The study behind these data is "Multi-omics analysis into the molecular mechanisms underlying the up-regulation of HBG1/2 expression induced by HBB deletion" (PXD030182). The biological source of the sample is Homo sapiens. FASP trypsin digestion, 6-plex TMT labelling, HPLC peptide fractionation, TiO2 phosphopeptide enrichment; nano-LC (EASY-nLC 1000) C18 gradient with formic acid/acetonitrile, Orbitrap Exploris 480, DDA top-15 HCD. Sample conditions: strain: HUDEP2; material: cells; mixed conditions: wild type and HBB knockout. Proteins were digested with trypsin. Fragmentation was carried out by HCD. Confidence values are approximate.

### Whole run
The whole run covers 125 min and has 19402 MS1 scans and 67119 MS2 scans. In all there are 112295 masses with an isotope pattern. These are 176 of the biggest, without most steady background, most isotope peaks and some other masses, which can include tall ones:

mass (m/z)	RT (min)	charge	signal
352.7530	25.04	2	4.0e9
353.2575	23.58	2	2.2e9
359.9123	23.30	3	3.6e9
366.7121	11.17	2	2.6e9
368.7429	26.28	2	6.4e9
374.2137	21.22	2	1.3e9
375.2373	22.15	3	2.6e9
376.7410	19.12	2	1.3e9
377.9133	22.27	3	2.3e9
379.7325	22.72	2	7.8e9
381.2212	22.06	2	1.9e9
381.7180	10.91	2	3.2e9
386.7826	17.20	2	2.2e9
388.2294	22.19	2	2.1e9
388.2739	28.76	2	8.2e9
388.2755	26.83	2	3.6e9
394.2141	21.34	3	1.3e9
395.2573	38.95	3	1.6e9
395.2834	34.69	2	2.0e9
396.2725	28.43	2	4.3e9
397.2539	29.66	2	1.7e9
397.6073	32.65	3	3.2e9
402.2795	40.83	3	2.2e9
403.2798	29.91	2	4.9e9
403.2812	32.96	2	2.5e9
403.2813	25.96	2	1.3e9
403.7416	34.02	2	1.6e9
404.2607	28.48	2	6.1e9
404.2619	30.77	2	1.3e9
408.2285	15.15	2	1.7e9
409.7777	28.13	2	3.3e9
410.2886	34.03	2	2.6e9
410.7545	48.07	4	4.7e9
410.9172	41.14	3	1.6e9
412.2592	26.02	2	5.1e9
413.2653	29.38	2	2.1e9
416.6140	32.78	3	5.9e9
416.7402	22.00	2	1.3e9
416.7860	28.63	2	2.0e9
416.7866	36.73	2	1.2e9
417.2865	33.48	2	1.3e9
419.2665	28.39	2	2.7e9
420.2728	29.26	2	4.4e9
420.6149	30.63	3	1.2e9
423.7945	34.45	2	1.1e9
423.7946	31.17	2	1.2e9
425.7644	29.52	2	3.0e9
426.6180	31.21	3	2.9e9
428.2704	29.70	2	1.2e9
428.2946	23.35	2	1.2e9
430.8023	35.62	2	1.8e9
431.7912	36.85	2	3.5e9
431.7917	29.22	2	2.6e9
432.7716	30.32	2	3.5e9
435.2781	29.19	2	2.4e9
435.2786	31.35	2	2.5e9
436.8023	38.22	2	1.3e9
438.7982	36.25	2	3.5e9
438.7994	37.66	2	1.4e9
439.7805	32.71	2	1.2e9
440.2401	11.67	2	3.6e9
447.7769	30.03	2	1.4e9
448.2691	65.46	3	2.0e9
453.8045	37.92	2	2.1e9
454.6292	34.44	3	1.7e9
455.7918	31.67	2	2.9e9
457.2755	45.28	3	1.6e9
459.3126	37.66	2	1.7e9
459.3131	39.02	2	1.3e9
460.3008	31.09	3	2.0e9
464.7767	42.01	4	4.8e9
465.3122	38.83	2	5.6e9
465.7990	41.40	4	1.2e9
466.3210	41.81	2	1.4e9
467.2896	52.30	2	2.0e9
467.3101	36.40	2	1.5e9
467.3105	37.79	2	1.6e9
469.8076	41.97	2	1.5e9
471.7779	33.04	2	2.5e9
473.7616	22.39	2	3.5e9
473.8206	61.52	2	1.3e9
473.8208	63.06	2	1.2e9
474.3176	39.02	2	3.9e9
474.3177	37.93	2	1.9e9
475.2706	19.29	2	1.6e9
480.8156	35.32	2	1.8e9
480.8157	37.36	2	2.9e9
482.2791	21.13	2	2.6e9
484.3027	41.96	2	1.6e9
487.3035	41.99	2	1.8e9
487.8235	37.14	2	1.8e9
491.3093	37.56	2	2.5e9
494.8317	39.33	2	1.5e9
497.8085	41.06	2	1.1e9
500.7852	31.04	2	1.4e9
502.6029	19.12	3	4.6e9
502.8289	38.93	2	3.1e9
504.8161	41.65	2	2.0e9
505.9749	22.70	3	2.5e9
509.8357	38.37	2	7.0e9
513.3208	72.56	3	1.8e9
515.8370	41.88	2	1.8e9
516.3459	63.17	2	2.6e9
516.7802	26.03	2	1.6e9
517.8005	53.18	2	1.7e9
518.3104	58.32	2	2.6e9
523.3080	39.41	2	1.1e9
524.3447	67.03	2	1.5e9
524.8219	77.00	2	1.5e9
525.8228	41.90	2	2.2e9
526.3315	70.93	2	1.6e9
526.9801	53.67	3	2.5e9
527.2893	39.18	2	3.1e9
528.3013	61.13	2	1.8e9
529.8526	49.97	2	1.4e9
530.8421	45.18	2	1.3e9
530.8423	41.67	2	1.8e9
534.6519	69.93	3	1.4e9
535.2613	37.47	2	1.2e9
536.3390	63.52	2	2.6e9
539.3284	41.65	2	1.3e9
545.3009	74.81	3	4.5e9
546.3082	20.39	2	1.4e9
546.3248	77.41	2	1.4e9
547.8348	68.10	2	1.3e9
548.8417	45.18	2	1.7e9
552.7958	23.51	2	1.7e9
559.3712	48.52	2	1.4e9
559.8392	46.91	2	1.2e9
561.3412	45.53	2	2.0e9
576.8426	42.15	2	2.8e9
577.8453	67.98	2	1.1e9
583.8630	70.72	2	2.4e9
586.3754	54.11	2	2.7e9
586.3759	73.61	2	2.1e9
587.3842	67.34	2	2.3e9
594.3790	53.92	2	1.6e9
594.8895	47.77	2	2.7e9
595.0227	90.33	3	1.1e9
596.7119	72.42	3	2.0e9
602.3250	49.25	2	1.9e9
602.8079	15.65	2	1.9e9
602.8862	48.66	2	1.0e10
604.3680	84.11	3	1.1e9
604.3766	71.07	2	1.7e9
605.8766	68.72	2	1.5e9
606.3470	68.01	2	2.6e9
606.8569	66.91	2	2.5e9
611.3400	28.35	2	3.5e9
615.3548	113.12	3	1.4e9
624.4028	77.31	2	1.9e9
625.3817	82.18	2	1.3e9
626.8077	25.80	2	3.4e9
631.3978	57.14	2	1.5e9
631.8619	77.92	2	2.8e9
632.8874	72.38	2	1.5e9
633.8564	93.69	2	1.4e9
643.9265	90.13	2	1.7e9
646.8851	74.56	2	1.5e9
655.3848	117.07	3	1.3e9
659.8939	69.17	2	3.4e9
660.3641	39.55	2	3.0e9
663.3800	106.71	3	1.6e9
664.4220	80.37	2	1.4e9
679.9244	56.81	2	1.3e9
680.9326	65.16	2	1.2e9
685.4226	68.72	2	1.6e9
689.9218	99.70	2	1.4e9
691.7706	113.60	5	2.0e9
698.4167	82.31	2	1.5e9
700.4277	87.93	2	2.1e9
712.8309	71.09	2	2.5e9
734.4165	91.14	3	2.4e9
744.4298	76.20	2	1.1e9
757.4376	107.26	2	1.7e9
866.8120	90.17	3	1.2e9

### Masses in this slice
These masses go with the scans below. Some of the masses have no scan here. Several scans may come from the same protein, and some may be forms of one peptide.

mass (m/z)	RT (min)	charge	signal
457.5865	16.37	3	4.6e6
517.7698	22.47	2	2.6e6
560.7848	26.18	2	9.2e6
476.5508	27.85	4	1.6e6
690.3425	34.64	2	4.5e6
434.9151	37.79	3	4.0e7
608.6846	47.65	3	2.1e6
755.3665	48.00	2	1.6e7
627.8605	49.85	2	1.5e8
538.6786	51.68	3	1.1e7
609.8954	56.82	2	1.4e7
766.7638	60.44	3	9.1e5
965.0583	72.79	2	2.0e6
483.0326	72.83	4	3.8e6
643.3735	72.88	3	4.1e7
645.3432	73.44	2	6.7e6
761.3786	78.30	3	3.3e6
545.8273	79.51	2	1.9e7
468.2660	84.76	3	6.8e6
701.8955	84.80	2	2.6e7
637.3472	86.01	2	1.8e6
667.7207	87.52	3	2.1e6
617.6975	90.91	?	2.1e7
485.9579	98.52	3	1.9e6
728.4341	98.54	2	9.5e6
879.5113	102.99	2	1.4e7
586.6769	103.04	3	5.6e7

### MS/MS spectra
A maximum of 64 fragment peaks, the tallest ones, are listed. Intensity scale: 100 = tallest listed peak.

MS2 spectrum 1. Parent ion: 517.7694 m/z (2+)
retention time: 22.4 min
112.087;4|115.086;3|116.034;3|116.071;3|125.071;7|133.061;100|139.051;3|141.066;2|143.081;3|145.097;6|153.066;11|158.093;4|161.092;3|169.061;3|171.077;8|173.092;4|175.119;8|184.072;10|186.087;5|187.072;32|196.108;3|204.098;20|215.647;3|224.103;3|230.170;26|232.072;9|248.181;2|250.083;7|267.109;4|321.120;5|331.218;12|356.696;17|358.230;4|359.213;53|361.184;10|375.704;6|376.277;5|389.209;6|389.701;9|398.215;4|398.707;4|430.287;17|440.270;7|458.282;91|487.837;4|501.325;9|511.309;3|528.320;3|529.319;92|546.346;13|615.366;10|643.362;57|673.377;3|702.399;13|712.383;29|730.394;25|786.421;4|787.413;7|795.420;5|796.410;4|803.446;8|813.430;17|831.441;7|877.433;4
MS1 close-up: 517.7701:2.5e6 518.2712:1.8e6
Suggested sequence: (+229.16)-EVANSTAN (near certain, 99%)
Annotation: 116.034: y1-NH3, 133.061: y1, 145.097: internal TA-CO, 173.092: internal TA, 186.087: y2-H2O, 187.072: y2-NH3, 204.098: y2, 230.170: tag ion, 331.218: a1, 359.213: b1, 430.287: a2, 440.270: b2-H2O, 458.282: b2, 501.325: a3, 511.309: b3-H2O, 529.319: b3, 615.366: a4, 643.362: b4, 702.399: a5, 712.383: b5-H2O, 730.394: b5, 803.446: a6, 813.430: b6-H2O, 831.441: b6

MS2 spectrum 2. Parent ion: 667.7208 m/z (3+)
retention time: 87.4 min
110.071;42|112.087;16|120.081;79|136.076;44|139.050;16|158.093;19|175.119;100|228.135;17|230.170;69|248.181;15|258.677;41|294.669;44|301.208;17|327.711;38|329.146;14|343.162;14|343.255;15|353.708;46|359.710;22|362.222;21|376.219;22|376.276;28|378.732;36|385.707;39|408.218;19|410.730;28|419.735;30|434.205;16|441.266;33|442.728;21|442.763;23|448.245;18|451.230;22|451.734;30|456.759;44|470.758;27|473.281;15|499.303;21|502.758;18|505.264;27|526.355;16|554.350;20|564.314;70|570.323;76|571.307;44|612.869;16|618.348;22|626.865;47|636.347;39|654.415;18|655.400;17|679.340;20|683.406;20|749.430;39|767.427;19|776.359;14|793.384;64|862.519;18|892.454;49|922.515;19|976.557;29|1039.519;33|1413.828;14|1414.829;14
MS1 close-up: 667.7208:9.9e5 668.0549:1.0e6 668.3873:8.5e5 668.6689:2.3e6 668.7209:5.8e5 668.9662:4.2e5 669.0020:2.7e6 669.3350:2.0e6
Suggested sequence: (+229.16)-SRDPVQLNLLYVQAR (near certain, 99%)
Annotation: 112.087: imm(R-NH3), 136.076: imm(Y), 158.093: y1-NH3, 175.119: y1, 230.170: tag ion, 294.669: b3²⁺, 448.245: b6-NH3²⁺, 456.759: b6²⁺, 473.281: y4, 570.323: b8²⁺, 571.307: b3-NH3, 618.348: b9-NH3²⁺, 626.865: b9²⁺, 636.347: y5, 683.406: b10²⁺, 749.430: y6, 767.427: b5-NH3, 862.519: y7, 976.557: y8, 1413.828: y12, 1414.829: y12+i

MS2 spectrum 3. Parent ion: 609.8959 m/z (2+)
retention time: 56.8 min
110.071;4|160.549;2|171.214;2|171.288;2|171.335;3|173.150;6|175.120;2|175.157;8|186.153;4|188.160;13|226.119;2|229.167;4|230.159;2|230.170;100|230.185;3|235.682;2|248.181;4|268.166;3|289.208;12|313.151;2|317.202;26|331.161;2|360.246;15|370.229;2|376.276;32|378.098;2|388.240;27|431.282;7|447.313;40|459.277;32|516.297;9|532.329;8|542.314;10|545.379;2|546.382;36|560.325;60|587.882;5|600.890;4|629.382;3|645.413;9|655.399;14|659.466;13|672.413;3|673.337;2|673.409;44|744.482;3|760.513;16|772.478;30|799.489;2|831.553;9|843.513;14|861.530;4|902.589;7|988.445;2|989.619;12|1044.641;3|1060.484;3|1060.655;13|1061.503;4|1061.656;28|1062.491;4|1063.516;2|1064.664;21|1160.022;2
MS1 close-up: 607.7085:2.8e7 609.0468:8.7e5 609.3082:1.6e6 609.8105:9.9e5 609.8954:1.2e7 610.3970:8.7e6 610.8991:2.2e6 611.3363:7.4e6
Suggested sequence: (+229.16)-SAATIVAK(+229.16) (near certain, 99%)
Annotation: 230.170: tag ion, 289.208: a1, 317.202: b1, 360.246: a2, 370.229: b2-H2O, 376.276: y1, 388.240: b2, 431.282: a3, 447.313: y2, 459.277: b3, 532.329: a4, 542.314: b4-H2O, 546.382: y3, 560.325: b4, 600.890: parent-H2O²⁺, 645.413: a5, 655.399: b5-H2O, 659.466: y4, 673.409: b5, 744.482: a6, 760.513: y5, 772.478: b6, 831.553: y6, 843.513: b7, 902.589: y7

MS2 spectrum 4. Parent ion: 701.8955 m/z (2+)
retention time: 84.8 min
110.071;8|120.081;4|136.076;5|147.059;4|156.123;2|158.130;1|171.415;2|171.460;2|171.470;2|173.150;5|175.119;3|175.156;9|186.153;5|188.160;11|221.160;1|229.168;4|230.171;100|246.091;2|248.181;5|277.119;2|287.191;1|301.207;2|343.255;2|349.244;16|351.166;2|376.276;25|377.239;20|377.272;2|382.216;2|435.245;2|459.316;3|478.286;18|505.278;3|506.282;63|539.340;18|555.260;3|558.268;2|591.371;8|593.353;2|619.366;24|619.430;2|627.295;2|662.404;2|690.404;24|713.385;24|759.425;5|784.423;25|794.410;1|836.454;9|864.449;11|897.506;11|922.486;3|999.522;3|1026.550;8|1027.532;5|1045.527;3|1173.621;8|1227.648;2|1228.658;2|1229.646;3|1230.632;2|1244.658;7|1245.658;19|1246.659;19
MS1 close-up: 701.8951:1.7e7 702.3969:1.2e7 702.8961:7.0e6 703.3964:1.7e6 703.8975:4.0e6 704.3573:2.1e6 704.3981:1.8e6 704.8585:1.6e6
Suggested sequence: [+229.1629]-FEIAC[+71.0371]YK[+229.1629] (very likely, 90%)
Annotation: 120.081: imm(F), 136.076: imm(Y), 230.171: tag ion, 246.091: internal AC[+71.0371], 349.244: a1, 376.276: y1, 377.239: b1, 478.286: a2, 506.282: b2, 539.340: y2, 591.371: a3, 619.366: b3, 662.404: a4, 690.404: b4, 713.385: y3, 784.423: y4, 836.454: a5, 864.449: b5, 897.506: y5, 1026.550: y6

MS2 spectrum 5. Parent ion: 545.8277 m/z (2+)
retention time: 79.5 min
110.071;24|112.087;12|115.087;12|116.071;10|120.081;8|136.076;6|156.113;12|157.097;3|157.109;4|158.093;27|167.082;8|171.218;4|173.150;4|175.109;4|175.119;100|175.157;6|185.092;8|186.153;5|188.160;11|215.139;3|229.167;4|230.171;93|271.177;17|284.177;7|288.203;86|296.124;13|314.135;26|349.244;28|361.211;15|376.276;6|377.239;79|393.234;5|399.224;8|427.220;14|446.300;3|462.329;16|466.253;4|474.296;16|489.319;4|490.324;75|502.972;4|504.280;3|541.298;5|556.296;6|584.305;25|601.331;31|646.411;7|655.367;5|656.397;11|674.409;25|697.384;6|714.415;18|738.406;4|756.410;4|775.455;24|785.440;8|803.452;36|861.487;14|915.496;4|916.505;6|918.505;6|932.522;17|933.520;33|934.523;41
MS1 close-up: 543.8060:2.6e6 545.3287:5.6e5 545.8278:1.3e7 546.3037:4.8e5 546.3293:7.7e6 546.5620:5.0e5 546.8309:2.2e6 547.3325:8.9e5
Suggested sequence: (+229.16)-FLPSELR (near certain, 99%)
Annotation: 112.087: imm(R-NH3), 120.081: imm(F), 157.097: internal PS-CO, 157.109: y1-H2O, 158.093: y1-NH3, 167.082: internal PS-H2O, 175.119: y1, 185.092: internal PS, 230.171: tag ion, 271.177: y2-NH3, 288.203: y2, 296.124: internal PSE-H2O, 314.135: internal PSE, 349.244: a1, 377.239: b1, 427.220: internal LPSE, 462.329: a2, 490.324: b2, 504.280: y4, 584.305: y5-NH3, 601.331: y5, 646.411: a4, 656.397: b4-H2O, 674.409: b4, 697.384: y6-NH3, 714.415: y6, 775.455: a5, 785.440: b5-H2O, 803.452: b5

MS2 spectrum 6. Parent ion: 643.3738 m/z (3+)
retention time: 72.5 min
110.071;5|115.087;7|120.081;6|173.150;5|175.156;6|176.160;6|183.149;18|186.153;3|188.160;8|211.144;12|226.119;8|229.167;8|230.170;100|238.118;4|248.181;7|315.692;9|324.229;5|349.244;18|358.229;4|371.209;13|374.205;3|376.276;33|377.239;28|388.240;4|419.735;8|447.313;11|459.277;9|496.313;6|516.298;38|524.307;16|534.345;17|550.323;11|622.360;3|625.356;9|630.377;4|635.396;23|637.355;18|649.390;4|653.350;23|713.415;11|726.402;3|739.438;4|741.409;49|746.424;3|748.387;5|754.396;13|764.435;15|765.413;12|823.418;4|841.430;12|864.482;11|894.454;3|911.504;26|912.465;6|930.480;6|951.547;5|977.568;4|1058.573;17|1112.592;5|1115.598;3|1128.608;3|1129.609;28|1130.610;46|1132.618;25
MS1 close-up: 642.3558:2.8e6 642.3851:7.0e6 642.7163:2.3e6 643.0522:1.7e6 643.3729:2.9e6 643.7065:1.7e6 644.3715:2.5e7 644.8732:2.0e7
Suggested sequence: [+229.1629]-ASAGPQPLLVQSC[+71.0371]K[+229.1629] (very likely, 90%)
Annotation: 226.119: internal AGP, 230.170: tag ion, 324.229: internal PLL, 374.205: y4-H2O²⁺, 376.276: y1, 388.240: b2, 459.277: b3, 516.298: b4, 550.323: y2, 637.355: y3, 713.415: a6, 741.409: b6, 748.387: y4-NH3, 765.413: y4, 864.482: y5, 951.547: b8, 977.568: y6
Further peaks fit a co-eluting peptide: (+229.16)-FFETSAK(+229.16), 2+, precursor 644.37. Ions: 447.313: y2, 524.307: b2, 534.345: y3, 635.396: y4, 653.350: b3, 754.396: b4, 764.435: y5, 841.430: b5, 911.504: y6, 912.465: b6

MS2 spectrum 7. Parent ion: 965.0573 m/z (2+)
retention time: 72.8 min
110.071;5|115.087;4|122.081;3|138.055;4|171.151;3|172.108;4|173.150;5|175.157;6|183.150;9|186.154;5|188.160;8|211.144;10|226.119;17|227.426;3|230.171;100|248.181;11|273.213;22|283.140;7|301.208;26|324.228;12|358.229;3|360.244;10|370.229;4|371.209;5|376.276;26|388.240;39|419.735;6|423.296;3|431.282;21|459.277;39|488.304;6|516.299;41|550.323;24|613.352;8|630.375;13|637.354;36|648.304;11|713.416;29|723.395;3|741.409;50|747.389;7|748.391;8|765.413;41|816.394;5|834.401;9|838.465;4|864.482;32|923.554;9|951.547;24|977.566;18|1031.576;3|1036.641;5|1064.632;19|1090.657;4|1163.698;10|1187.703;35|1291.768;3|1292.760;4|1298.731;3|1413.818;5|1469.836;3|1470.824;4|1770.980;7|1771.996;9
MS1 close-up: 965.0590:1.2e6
Suggested sequence: [+229.1629]-ASAGPQPLLVQSC[+71.0371]K[+229.1629] selected as M+1 (very likely, 90%)
Annotation: 183.150: internal PL-CO, 211.144: internal PL, 226.119: internal PQ, 230.171: tag ion, 273.213: a1, 283.140: internal GPQ, 301.208: b1, 324.228: internal PLL, 360.244: a2, 370.229: b2-H2O, 376.276: y1, 388.240: b2, 423.296: internal PLLV, 431.282: a3, 459.277: b3, 488.304: a4, 516.299: b4, 550.323: y2, 613.352: b5, 637.354: y3, 713.416: a6, 723.395: b6-H2O, 741.409: b6, 748.391: y4-NH3, 765.413: y4, 838.465: b7, 864.482: y5, 923.554: a8, 951.547: b8, 977.566: y6, 1036.641: a9, 1064.632: b9, 1090.657: y7, 1163.698: b10, 1187.703: y8, 1291.768: b11, 1292.760: b11+i, 1298.731: y9-NH3, 1469.836: y11

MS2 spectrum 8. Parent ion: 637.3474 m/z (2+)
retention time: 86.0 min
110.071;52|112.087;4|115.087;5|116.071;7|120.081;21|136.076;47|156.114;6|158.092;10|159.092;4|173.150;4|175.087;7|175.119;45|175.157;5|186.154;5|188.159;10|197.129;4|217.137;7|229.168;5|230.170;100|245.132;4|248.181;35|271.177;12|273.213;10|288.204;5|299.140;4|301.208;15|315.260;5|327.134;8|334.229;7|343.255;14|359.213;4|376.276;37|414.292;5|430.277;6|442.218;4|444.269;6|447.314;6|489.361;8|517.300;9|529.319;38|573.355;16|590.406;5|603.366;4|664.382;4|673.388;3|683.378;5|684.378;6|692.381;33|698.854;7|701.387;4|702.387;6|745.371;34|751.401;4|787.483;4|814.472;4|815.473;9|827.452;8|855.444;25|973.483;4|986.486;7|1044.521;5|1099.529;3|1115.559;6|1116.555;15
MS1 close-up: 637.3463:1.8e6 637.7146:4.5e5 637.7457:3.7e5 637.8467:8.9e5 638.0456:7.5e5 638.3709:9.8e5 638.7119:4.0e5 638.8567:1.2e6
Suggested sequence: (+229.16)-ALDYYMLR (near certain, 99%)
Annotation: 112.087: imm(R-NH3), 136.076: imm(Y), 158.092: y1-NH3, 175.119: y1, 230.170: tag ion, 271.177: y2-NH3, 273.213: a1, 288.204: y2, 301.208: b1, 414.292: b2, 529.319: b3, 692.381: b4, 745.371: y5, 827.452: a5, 855.444: b5, 973.483: y7, 986.486: b6

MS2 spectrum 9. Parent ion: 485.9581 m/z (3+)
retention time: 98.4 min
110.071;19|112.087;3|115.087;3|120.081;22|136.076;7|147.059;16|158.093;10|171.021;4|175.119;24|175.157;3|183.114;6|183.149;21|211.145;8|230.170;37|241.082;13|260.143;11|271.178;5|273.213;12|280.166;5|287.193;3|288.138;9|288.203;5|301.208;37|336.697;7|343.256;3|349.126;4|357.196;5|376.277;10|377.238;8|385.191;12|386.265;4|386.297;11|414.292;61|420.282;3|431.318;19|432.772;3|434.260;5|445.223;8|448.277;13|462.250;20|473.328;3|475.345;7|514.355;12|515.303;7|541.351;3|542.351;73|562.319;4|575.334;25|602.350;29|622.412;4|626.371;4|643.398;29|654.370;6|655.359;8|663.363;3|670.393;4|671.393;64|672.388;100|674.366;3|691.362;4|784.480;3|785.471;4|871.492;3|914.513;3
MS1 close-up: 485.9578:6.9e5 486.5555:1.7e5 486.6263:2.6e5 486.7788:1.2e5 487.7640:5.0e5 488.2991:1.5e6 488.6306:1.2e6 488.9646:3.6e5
Suggested sequence: [+229.1629]-ALQELPLC[+71.0371]LR (very likely, 90%)
Annotation: 112.087: imm(R-NH3), 158.093: y1-NH3, 175.119: y1, 183.149: internal LP-CO, 211.145: internal LP, 230.170: tag ion, 260.143: internal LC[+71.0371]-CO, 271.178: y2-NH3, 273.213: a1, 288.138: internal LC[+71.0371], 288.203: y2, 301.208: b1, 336.697: y5²⁺, 385.191: internal PLC[+71.0371], 386.297: a2, 414.292: b2, 445.223: y3-NH3, 462.250: y3, 514.355: a3, 542.351: b3, 575.334: y4, 643.398: a4, 654.370: b4-NH3, 655.359: y5-NH3, 671.393: b4, 672.388: y5, 784.480: b5, 785.471: y6, 914.513: y7

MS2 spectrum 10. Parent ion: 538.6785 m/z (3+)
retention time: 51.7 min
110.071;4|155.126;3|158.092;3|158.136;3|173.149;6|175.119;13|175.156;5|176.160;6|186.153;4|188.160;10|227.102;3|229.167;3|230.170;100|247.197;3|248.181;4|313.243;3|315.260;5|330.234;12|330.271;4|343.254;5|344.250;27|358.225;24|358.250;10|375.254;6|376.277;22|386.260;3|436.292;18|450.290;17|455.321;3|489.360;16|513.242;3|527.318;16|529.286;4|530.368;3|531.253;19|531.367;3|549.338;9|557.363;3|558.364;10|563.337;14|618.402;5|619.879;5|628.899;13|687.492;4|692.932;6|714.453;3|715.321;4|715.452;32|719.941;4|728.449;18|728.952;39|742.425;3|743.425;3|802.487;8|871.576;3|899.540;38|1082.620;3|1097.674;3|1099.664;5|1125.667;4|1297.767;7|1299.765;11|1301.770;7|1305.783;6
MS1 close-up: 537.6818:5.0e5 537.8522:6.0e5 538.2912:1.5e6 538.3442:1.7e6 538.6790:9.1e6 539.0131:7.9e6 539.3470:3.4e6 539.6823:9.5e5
Suggested sequence: (+229.16)-QK(+229.16)PSPELK(+229.16) (near certain, 99%)
Annotation: 230.170: tag ion, 330.234: a1, 358.225: b1, 358.250: b2²⁺, 376.277: y1, 450.290: b4²⁺, 489.360: y2, 563.337: b6²⁺, 618.402: y3, 619.879: b7²⁺, 628.899: y7²⁺, 687.492: a2, 715.452: y4, 802.487: y5, 899.540: y6, 1097.674: a6, 1125.667: b6

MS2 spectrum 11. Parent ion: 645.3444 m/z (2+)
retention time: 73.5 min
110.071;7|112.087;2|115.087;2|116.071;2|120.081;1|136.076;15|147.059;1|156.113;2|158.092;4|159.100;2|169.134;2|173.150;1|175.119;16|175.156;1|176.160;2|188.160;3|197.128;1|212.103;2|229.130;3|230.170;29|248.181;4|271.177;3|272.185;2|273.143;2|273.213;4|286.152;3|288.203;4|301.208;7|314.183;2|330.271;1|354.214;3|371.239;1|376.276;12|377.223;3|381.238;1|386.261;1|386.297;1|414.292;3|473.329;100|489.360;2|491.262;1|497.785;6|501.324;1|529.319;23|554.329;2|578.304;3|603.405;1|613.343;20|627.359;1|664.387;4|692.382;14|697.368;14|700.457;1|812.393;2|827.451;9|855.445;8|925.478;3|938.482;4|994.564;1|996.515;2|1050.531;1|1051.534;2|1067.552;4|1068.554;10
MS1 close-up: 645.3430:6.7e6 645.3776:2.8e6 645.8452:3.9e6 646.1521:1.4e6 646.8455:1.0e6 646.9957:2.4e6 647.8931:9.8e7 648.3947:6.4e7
Against scan 8, the neutral mass is about 15.99 Da heavier. Shared peaks include that scan's b1, b2, b3, b4, b5, y1 and y2.
Suggested sequence: (+229.16)-ALDYYM(+15.99)LR (near certain, 99%)
Annotation: 112.087: imm(R-NH3), 136.076: imm(Y), 158.092: y1-NH3, 175.119: y1, 230.170: tag ion, 271.177: y2-NH3, 273.213: a1, 288.203: y2, 301.208: b1, 371.239: y3-CH4SO, 386.297: a2, 414.292: b2, 501.324: a3, 529.319: b3, 613.343: parent-CH4SO²⁺, 664.387: a4, 692.382: b4, 697.368: y5-CH4SO, 812.393: y6-CH4SO, 827.451: a5, 855.445: b5, 925.478: y7-CH4SO, 938.482: b6-CH4SO

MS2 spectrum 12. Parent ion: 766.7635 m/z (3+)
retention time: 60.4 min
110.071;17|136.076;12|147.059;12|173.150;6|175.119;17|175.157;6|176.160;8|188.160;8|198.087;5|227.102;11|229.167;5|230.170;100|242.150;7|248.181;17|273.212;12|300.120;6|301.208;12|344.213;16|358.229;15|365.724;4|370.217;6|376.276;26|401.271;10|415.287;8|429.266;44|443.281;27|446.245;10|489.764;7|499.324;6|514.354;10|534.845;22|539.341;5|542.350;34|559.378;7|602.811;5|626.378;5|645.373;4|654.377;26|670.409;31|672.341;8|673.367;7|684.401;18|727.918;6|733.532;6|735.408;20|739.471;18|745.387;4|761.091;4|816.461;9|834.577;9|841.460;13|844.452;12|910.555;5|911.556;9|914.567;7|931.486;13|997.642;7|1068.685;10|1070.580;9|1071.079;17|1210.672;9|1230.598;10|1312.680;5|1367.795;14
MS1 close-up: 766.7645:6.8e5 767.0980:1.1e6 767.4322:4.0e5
Suggested sequence: [+229.1629]-AGALQC[+71.0371]SPSDAYTK[+229.1629]K[+229.1629] (very likely, 90%)
Annotation: 136.076: imm(Y), 230.170: tag ion, 242.150: internal GAL, 273.212: a1, 300.120: internal PSD, 301.208: b1, 358.229: b2, 376.276: y1, 401.271: a3, 429.266: b3, 499.324: y4²⁺, 514.354: a4, 534.845: y5²⁺, 542.350: b4, 670.409: b5, 684.401: y8²⁺, 727.918: y9²⁺, 733.532: y2, 761.091: parent-NH3³⁺, 816.461: a6, 834.577: y3, 844.452: b6, 931.486: b7, 997.642: y4, 1068.685: y5, 1230.598: b10, 1367.795: y8

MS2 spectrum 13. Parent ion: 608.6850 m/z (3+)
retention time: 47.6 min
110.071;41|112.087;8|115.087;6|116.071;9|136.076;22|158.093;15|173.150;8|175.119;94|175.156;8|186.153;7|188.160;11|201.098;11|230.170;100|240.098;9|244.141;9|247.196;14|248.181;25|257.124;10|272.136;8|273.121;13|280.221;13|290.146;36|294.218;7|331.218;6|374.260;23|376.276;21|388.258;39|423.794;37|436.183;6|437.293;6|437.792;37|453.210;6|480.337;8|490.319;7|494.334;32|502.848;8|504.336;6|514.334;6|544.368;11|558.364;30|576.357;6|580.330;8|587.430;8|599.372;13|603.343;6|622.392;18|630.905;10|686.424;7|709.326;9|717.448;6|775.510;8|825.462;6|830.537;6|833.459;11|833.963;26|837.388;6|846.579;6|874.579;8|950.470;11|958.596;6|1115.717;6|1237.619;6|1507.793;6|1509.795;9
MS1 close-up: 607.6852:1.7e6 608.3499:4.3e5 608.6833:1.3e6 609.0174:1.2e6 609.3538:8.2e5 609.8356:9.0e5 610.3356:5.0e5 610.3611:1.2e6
Suggested sequence: (+229.16)-K(+229.16)STVLQQQYN(+0.98)R (near certain, 99%)
Annotation: 112.087: imm(R-NH3), 136.076: imm(Y), 158.093: y1-NH3, 175.119: y1, 230.170: tag ion, 257.124: internal QQ, 272.136: y2-H2O, 273.121: y2-NH3, 290.146: y2, 294.218: b1²⁺, 388.258: b3²⁺, 436.183: y3-NH3, 437.792: b4²⁺, 453.210: y3, 494.334: b5²⁺, 558.364: b6²⁺, 587.430: b1, 622.392: b7²⁺, 686.424: b8²⁺, 709.326: y5, 775.510: b3, 825.462: b10²⁺, 837.388: y6, 846.579: a4, 874.579: b4, 950.470: y7, 1115.717: b6, 1237.619: y10

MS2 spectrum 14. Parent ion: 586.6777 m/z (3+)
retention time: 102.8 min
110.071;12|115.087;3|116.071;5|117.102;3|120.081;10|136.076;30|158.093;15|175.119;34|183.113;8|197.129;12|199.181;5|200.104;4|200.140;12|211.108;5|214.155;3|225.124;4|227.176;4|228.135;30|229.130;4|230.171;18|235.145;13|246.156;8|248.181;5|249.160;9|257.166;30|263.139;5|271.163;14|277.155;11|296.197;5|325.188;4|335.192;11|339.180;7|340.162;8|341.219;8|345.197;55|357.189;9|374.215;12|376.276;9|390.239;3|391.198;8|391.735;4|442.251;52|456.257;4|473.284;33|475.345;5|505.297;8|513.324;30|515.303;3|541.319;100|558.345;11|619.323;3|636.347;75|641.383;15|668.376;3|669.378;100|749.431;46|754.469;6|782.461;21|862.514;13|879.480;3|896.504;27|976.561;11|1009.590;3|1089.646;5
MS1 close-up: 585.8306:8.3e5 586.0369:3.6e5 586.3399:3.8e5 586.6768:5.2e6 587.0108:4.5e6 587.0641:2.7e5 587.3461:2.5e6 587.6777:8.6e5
Relative to scan 2, the neutral mass is about 243.13 Da lighter. Shared peaks include scan 2's y1, y4, y5, y6, y7 and y8.
Suggested sequence: (+229.16)-DPVQLNLLYVQAR (near certain, 99%)
Annotation: 136.076: imm(Y), 158.093: y1-NH3, 175.119: y1, 197.129: internal PV, 199.181: internal LL-CO, 200.104: internal QA, 200.140: internal VQ-CO, 227.176: internal LL, 228.135: internal VQ, 229.130: y2-NH3, 230.171: tag ion, 235.145: internal YV-CO, 246.156: y2, 249.160: internal LY-CO, 263.139: internal YV, 277.155: internal LY, 325.188: internal PVQ, 341.219: internal VQL, 345.197: b1, 357.189: y3-NH3, 374.215: y3, 390.239: internal LLY, 391.198: internal YVQ, 442.251: b2, 456.257: y4-NH3, 473.284: y4, 513.324: a3, 541.319: b3, 619.323: y5-NH3, 636.347: y5, 641.383: a4, 669.378: b4, 749.431: y6, 754.469: a5, 782.461: b5, 862.514: y7, 879.480: b6-NH3, 896.504: b6, 976.561: y8, 1009.590: b7, 1089.646: y9

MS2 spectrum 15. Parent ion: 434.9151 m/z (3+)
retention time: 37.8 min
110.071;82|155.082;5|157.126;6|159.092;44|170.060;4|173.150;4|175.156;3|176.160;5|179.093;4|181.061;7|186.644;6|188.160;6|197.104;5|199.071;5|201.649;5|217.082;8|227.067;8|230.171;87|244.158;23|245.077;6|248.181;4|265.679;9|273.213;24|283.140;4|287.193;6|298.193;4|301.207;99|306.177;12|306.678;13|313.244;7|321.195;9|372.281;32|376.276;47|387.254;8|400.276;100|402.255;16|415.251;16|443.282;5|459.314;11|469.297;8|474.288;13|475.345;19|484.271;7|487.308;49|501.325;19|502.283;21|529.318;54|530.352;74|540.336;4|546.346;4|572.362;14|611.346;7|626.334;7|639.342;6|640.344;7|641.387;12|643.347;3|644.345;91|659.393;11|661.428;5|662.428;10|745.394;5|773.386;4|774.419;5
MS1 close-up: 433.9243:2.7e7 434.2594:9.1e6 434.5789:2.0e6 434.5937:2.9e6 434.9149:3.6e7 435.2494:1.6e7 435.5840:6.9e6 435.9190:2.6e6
Suggested sequence: (+229.16)-AVEDEAT(-18.01)K(+229.16) (very likely, 90%)
Annotation: 155.082: internal AT(-18.01), 217.082: internal ED-CO, 227.067: internal ED-H2O, 230.171: tag ion, 245.077: internal ED, 265.679: y3²⁺, 273.213: a1, 301.207: b1, 321.195: y4-H2O²⁺, 372.281: a2, 376.276: y1, 400.276: b2, 459.314: y2, 501.325: a3, 529.318: b3, 530.352: y3, 626.334: b4-H2O, 641.387: y4-H2O, 644.345: b4, 659.393: y4, 745.394: a5, 773.386: b5, 774.419: y5

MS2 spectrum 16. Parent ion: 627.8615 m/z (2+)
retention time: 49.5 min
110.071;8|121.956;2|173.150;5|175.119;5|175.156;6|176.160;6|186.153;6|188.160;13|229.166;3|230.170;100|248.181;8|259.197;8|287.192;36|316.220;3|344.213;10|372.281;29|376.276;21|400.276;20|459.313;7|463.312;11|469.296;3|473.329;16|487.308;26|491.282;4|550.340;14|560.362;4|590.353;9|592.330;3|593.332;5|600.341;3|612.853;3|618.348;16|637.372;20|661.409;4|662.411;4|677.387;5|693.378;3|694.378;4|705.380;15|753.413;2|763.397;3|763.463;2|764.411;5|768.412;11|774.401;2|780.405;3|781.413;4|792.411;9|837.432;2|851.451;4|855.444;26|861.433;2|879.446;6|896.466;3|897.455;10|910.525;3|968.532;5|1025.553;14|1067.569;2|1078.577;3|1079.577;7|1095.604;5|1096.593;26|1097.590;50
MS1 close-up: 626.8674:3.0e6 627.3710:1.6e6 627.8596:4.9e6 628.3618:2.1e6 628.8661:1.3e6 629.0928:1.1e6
Suggested sequence: (+229.16)-GISMSSSK(+229.16) (near certain, 99%)
Annotation: 230.170: tag ion, 259.197: a1, 287.192: b1, 372.281: a2, 376.276: y1, 400.276: b2, 459.313: a3, 463.312: y2, 469.296: b3-H2O, 487.308: b3, 550.340: y3, 590.353: a4, 600.341: b4-H2O, 618.348: b4, 637.372: y4, 677.387: a5, 705.380: b5, 768.412: y5, 774.401: b6-H2O, 792.411: b6, 837.432: y6-H2O, 851.451: a7, 855.444: y6, 861.433: b7-H2O, 879.446: b7, 968.532: y7
Further peaks fit a co-eluting peptide: (+229.16)-NFTTSPK(+229.16), 2+, precursor 626.87. Ions: 473.329: y2, 491.282: b2, 560.362: y3, 592.330: b3, 661.409: y4, 693.378: b4, 780.405: b5

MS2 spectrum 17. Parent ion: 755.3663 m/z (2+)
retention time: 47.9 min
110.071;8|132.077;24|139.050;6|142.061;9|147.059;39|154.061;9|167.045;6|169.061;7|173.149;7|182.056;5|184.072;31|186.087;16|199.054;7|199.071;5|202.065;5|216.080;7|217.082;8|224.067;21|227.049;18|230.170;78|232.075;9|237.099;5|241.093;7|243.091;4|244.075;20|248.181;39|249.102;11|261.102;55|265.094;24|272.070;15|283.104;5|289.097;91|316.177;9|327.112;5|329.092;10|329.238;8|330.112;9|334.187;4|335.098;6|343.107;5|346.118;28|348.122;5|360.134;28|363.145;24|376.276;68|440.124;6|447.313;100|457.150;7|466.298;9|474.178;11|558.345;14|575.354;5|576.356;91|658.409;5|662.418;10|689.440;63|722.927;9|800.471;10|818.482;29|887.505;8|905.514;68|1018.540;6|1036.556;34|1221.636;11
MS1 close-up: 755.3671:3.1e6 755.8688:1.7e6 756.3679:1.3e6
Suggested sequence: NC[+71.0371]GQMSEIEAK[+229.1629] (very likely, 90%)
Annotation: 186.087: internal GQ, 199.071: internal SE-H2O, 217.082: internal SE, 230.170: tag ion, 232.075: internal C[+71.0371]G, 261.102: a2, 272.070: b2-NH3, 289.097: b2, 329.092: b3-NH3, 330.112: internal MSE-H2O, 346.118: b3, 348.122: internal MSE, 360.134: internal C[+71.0371]GQ, 376.276: y1, 447.313: y2, 457.150: b4-NH3, 474.178: b4, 558.345: y3-H2O, 576.356: y3, 689.440: y4, 800.471: y5-H2O, 818.482: y5, 887.505: y6-H2O, 905.514: y6, 1018.540: y7-H2O, 1036.556: y7, 1221.636: y9

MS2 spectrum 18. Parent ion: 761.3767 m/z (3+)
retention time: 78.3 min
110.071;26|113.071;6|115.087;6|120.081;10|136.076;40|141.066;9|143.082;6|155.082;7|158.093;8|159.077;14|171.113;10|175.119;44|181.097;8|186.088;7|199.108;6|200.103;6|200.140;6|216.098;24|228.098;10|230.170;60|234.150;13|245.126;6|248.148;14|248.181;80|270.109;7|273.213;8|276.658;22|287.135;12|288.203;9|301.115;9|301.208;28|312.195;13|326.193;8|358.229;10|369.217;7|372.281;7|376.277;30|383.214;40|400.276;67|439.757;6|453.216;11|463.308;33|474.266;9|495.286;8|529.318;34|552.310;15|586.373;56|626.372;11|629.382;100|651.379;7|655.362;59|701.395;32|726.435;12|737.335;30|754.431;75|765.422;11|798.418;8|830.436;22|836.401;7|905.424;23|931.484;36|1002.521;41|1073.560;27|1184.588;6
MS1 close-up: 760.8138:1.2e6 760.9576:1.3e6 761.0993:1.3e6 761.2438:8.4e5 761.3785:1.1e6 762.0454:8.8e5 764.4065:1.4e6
Suggested sequence: [+229.1629]-AVEGC[+47.9847]VSASQAATEDGQLLR (toss-up, 40%)
Annotation: 158.093: y1-NH3, 175.119: y1, 230.170: tag ion, 273.213: a1, 287.135: internal ASQ, 288.203: y2, 301.115: internal DGQ, 301.208: b1, 372.281: a2, 400.276: b2, 529.318: b3, 586.373: y5, 701.395: y6, 737.335: b5, 830.436: y7, 836.401: b6, 905.424: b7-H2O, 931.484: y8, 1002.521: y9, 1073.560: y10, 1184.588: y11-NH3

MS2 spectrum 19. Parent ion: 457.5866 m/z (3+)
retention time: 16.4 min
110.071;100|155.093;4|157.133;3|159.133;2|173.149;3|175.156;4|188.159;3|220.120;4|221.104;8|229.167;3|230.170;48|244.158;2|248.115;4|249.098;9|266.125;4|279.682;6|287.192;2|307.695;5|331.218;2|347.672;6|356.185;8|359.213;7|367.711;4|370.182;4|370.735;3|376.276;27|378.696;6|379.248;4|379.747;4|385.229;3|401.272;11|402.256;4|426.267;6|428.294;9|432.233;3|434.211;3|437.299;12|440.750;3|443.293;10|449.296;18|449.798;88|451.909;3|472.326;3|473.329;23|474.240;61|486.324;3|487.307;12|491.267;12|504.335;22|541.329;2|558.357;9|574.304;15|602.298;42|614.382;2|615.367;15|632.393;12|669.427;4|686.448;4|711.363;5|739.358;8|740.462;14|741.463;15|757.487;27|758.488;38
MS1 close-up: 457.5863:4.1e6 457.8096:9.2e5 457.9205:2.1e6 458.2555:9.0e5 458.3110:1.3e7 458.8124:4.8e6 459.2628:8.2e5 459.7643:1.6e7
Suggested sequence: (+229.16)-EDQHQQK(+229.16) (near certain, 99%)
Annotation: 110.071: imm(H), 230.170: tag ion, 244.158: y2-NH3²⁺, 266.125: internal QH, 331.218: a1, 359.213: b1, 370.182: b4²⁺, 376.276: y1, 385.229: y4²⁺, 434.211: b5²⁺, 440.750: y5-NH3²⁺, 451.909: parent-NH3³⁺, 474.240: b2, 486.324: y2-H2O, 487.307: y2-NH3, 504.335: y2, 574.304: a3, 602.298: b3, 614.382: y3-H2O, 615.367: y3-NH3, 632.393: y3, 711.363: a4, 739.358: b4

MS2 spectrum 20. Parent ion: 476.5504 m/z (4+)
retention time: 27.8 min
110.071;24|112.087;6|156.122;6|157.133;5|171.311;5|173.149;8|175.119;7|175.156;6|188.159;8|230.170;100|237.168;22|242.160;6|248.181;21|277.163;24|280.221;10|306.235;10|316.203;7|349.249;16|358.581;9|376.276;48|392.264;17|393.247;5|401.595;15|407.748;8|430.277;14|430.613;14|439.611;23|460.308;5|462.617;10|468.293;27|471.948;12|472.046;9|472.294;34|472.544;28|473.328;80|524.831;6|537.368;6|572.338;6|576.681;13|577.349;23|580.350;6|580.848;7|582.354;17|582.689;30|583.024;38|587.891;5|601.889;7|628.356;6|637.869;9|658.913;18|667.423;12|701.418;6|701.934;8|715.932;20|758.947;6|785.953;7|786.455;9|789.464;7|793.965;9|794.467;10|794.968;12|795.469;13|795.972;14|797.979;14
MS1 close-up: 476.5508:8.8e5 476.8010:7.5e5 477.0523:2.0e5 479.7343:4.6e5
Suggested sequence: (+229.16)-K(+229.16)K(+229.16)EENNPK(+229.16) (very likely, 95%)
Annotation: 230.170: tag ion, 237.168: y2²⁺, 358.581: b3³⁺, 376.276: y1, 401.595: b4³⁺, 439.611: b5³⁺, 472.046: parent-H2O⁴⁺, 472.294: parent-NH3⁴⁺, 472.544: parent-NH3⁴⁺+i, 473.328: y2, 537.368: b3²⁺, 601.889: b4²⁺, 658.913: b5²⁺, 701.418: y4, 715.932: b6²⁺

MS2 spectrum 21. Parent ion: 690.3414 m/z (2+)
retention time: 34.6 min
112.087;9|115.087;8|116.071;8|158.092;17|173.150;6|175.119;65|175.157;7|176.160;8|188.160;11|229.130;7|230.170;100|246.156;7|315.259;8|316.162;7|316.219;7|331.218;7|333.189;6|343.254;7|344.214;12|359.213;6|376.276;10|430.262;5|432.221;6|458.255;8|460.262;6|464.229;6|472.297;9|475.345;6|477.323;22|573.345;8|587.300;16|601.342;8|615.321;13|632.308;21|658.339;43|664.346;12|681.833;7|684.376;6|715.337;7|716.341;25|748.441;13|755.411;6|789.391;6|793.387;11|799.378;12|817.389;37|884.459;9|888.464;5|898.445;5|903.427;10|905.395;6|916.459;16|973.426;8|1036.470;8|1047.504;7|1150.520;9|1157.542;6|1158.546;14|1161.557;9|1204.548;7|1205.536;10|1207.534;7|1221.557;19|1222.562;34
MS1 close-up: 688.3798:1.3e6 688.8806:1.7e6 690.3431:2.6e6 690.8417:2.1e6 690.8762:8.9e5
Suggested sequence: (+229.16)-NNEETVMSAR (near certain, 99%)
Annotation: 112.087: imm(R-NH3), 158.092: y1-NH3, 175.119: y1, 229.130: y2-NH3, 230.170: tag ion, 246.156: y2, 316.162: y3-NH3, 316.219: a1, 333.189: y3, 344.214: b1, 430.262: a2, 458.255: b2, 464.229: y4, 587.300: b3, 664.346: y6, 681.833: parent-NH3²⁺, 716.341: b4, 789.391: a5, 793.387: y7, 799.378: b5-H2O, 817.389: b5, 888.464: a6, 898.445: b6-H2O, 916.459: b6, 1036.470: y9, 1047.504: b7

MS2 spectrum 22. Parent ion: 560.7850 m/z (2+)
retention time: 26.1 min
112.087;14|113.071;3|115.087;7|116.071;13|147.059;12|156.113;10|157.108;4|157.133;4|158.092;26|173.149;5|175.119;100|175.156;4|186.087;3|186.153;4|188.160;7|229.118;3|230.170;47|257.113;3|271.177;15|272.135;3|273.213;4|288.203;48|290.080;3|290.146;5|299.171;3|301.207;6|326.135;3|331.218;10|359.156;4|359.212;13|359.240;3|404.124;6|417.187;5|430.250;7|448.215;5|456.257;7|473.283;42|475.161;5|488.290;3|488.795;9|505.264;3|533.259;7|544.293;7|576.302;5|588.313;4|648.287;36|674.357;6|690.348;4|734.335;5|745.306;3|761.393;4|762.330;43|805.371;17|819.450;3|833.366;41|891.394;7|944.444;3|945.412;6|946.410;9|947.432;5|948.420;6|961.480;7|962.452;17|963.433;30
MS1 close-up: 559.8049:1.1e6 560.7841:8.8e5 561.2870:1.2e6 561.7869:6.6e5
Suggested sequence: [+229.1629]-EC[+71.0371]DNALR (very likely, 90%)
Annotation: 112.087: imm(R-NH3), 157.108: y1-H2O, 158.092: y1-NH3, 175.119: y1, 186.087: internal NA, 230.170: tag ion, 271.177: y2-NH3, 288.203: y2, 290.080: internal C[+71.0371]D, 299.171: internal NAL, 331.218: a1, 359.212: b1, 359.240: y3, 404.124: internal C[+71.0371]DN, 456.257: y4-NH3, 473.283: y4, 475.161: internal C[+71.0371]DNA, 505.264: a2, 533.259: b2, 588.313: y5, 648.287: b3, 734.335: a4, 745.306: b4-NH3, 762.330: b4, 805.371: a5, 833.366: b5

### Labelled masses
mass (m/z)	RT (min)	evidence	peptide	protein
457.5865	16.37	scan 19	(+229.16)-EDQHQQK(+229.16)	NSRP1
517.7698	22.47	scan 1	(+229.16)-EVANSTAN	TLN1 (or a close relative)
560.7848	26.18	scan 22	[+229.1629]-EC[+71.0371]DNALR	TLN1 (or a close relative)
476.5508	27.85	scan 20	(+229.16)-K(+229.16)K(+229.16)EENNPK(+229.16)	NSRP1
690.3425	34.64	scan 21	(+229.16)-NNEETVMSAR	NSRP1
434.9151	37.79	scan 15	(+229.16)-AVEDEAT(-18.01)K(+229.16)	TLN1
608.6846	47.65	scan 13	(+229.16)-K(+229.16)STVLQQQYN(+0.98)R	TLN1
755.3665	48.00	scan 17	NC[+71.0371]GQMSEIEAK[+229.1629]	TLN1
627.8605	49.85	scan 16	(+229.16)-GISMSSSK(+229.16)	TLN1
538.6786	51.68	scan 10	(+229.16)-QK(+229.16)PSPELK(+229.16)	TLN1
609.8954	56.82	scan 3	(+229.16)-SAATIVAK(+229.16)	TLN1 (or a close relative)
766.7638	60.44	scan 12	[+229.1629]-AGALQC[+71.0371]SPSDAYTK[+229.1629]K[+229.1629]	TLN1
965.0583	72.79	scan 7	[+229.1629]-ASAGPQPLLVQSC[+71.0371]K[+229.1629] selected as M+1	TLN1
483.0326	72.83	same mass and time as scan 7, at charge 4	[+229.1629]-ASAGPQPLLVQSC[+71.0371]K[+229.1629] selected as M+1	TLN1
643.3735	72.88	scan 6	[+229.1629]-ASAGPQPLLVQSC[+71.0371]K[+229.1629]	TLN1
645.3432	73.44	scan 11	(+229.16)-ALDYYM(+15.99)LR	TLN1
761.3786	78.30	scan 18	[+229.1629]-AVEGC[+47.9847]VSASQAATEDGQLLR (only a guess)	TLN1, if the peptide is right
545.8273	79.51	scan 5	(+229.16)-FLPSELR	TLN1
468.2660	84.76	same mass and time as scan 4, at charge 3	[+229.1629]-FEIAC[+71.0371]YK[+229.1629]	SBDS
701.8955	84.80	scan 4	[+229.1629]-FEIAC[+71.0371]YK[+229.1629]	SBDS
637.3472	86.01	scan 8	(+229.16)-ALDYYMLR	TLN1
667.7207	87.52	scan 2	(+229.16)-SRDPVQLNLLYVQAR	TLN1 (or a close relative)
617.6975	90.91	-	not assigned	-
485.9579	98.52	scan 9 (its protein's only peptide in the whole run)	[+229.1629]-ALQELPLC[+71.0371]LR	AVEN (rests on one peptide)
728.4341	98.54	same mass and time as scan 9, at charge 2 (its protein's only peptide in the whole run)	[+229.1629]-ALQELPLC[+71.0371]LR	AVEN (rests on one peptide)
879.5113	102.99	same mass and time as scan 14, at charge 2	(+229.16)-DPVQLNLLYVQAR	TLN1 (or a close relative)
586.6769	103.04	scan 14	(+229.16)-DPVQLNLLYVQAR	TLN1 (or a close relative)

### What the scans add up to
- Scans 1, 2, 3, 5, 6, 7, 8, 10, 11, 12, 13, 14, 15, 16, 17 and 22: 14 peptides of Talin-1 (TLN1, Q9Y490). These scans cover residues 67-74, 206-220, 285-295, 428-438, 944-957, 1307-1314, 1362-1368, 1493-1500, 1531-1538, 1934-1948, 2134-2141, 2259-2266 and 2532-2538 of its 2541 residues. 5 of the peptides could also come from a close relative. Scan 18 may belong here too.
- Scans 19, 20 and 21: 3 peptides of Nuclear speckle splicing regulatory protein 1 (NSRP1, Q9H0G5). These scans cover residues 85-92, 317-323 and 527-536 of its 558 residues.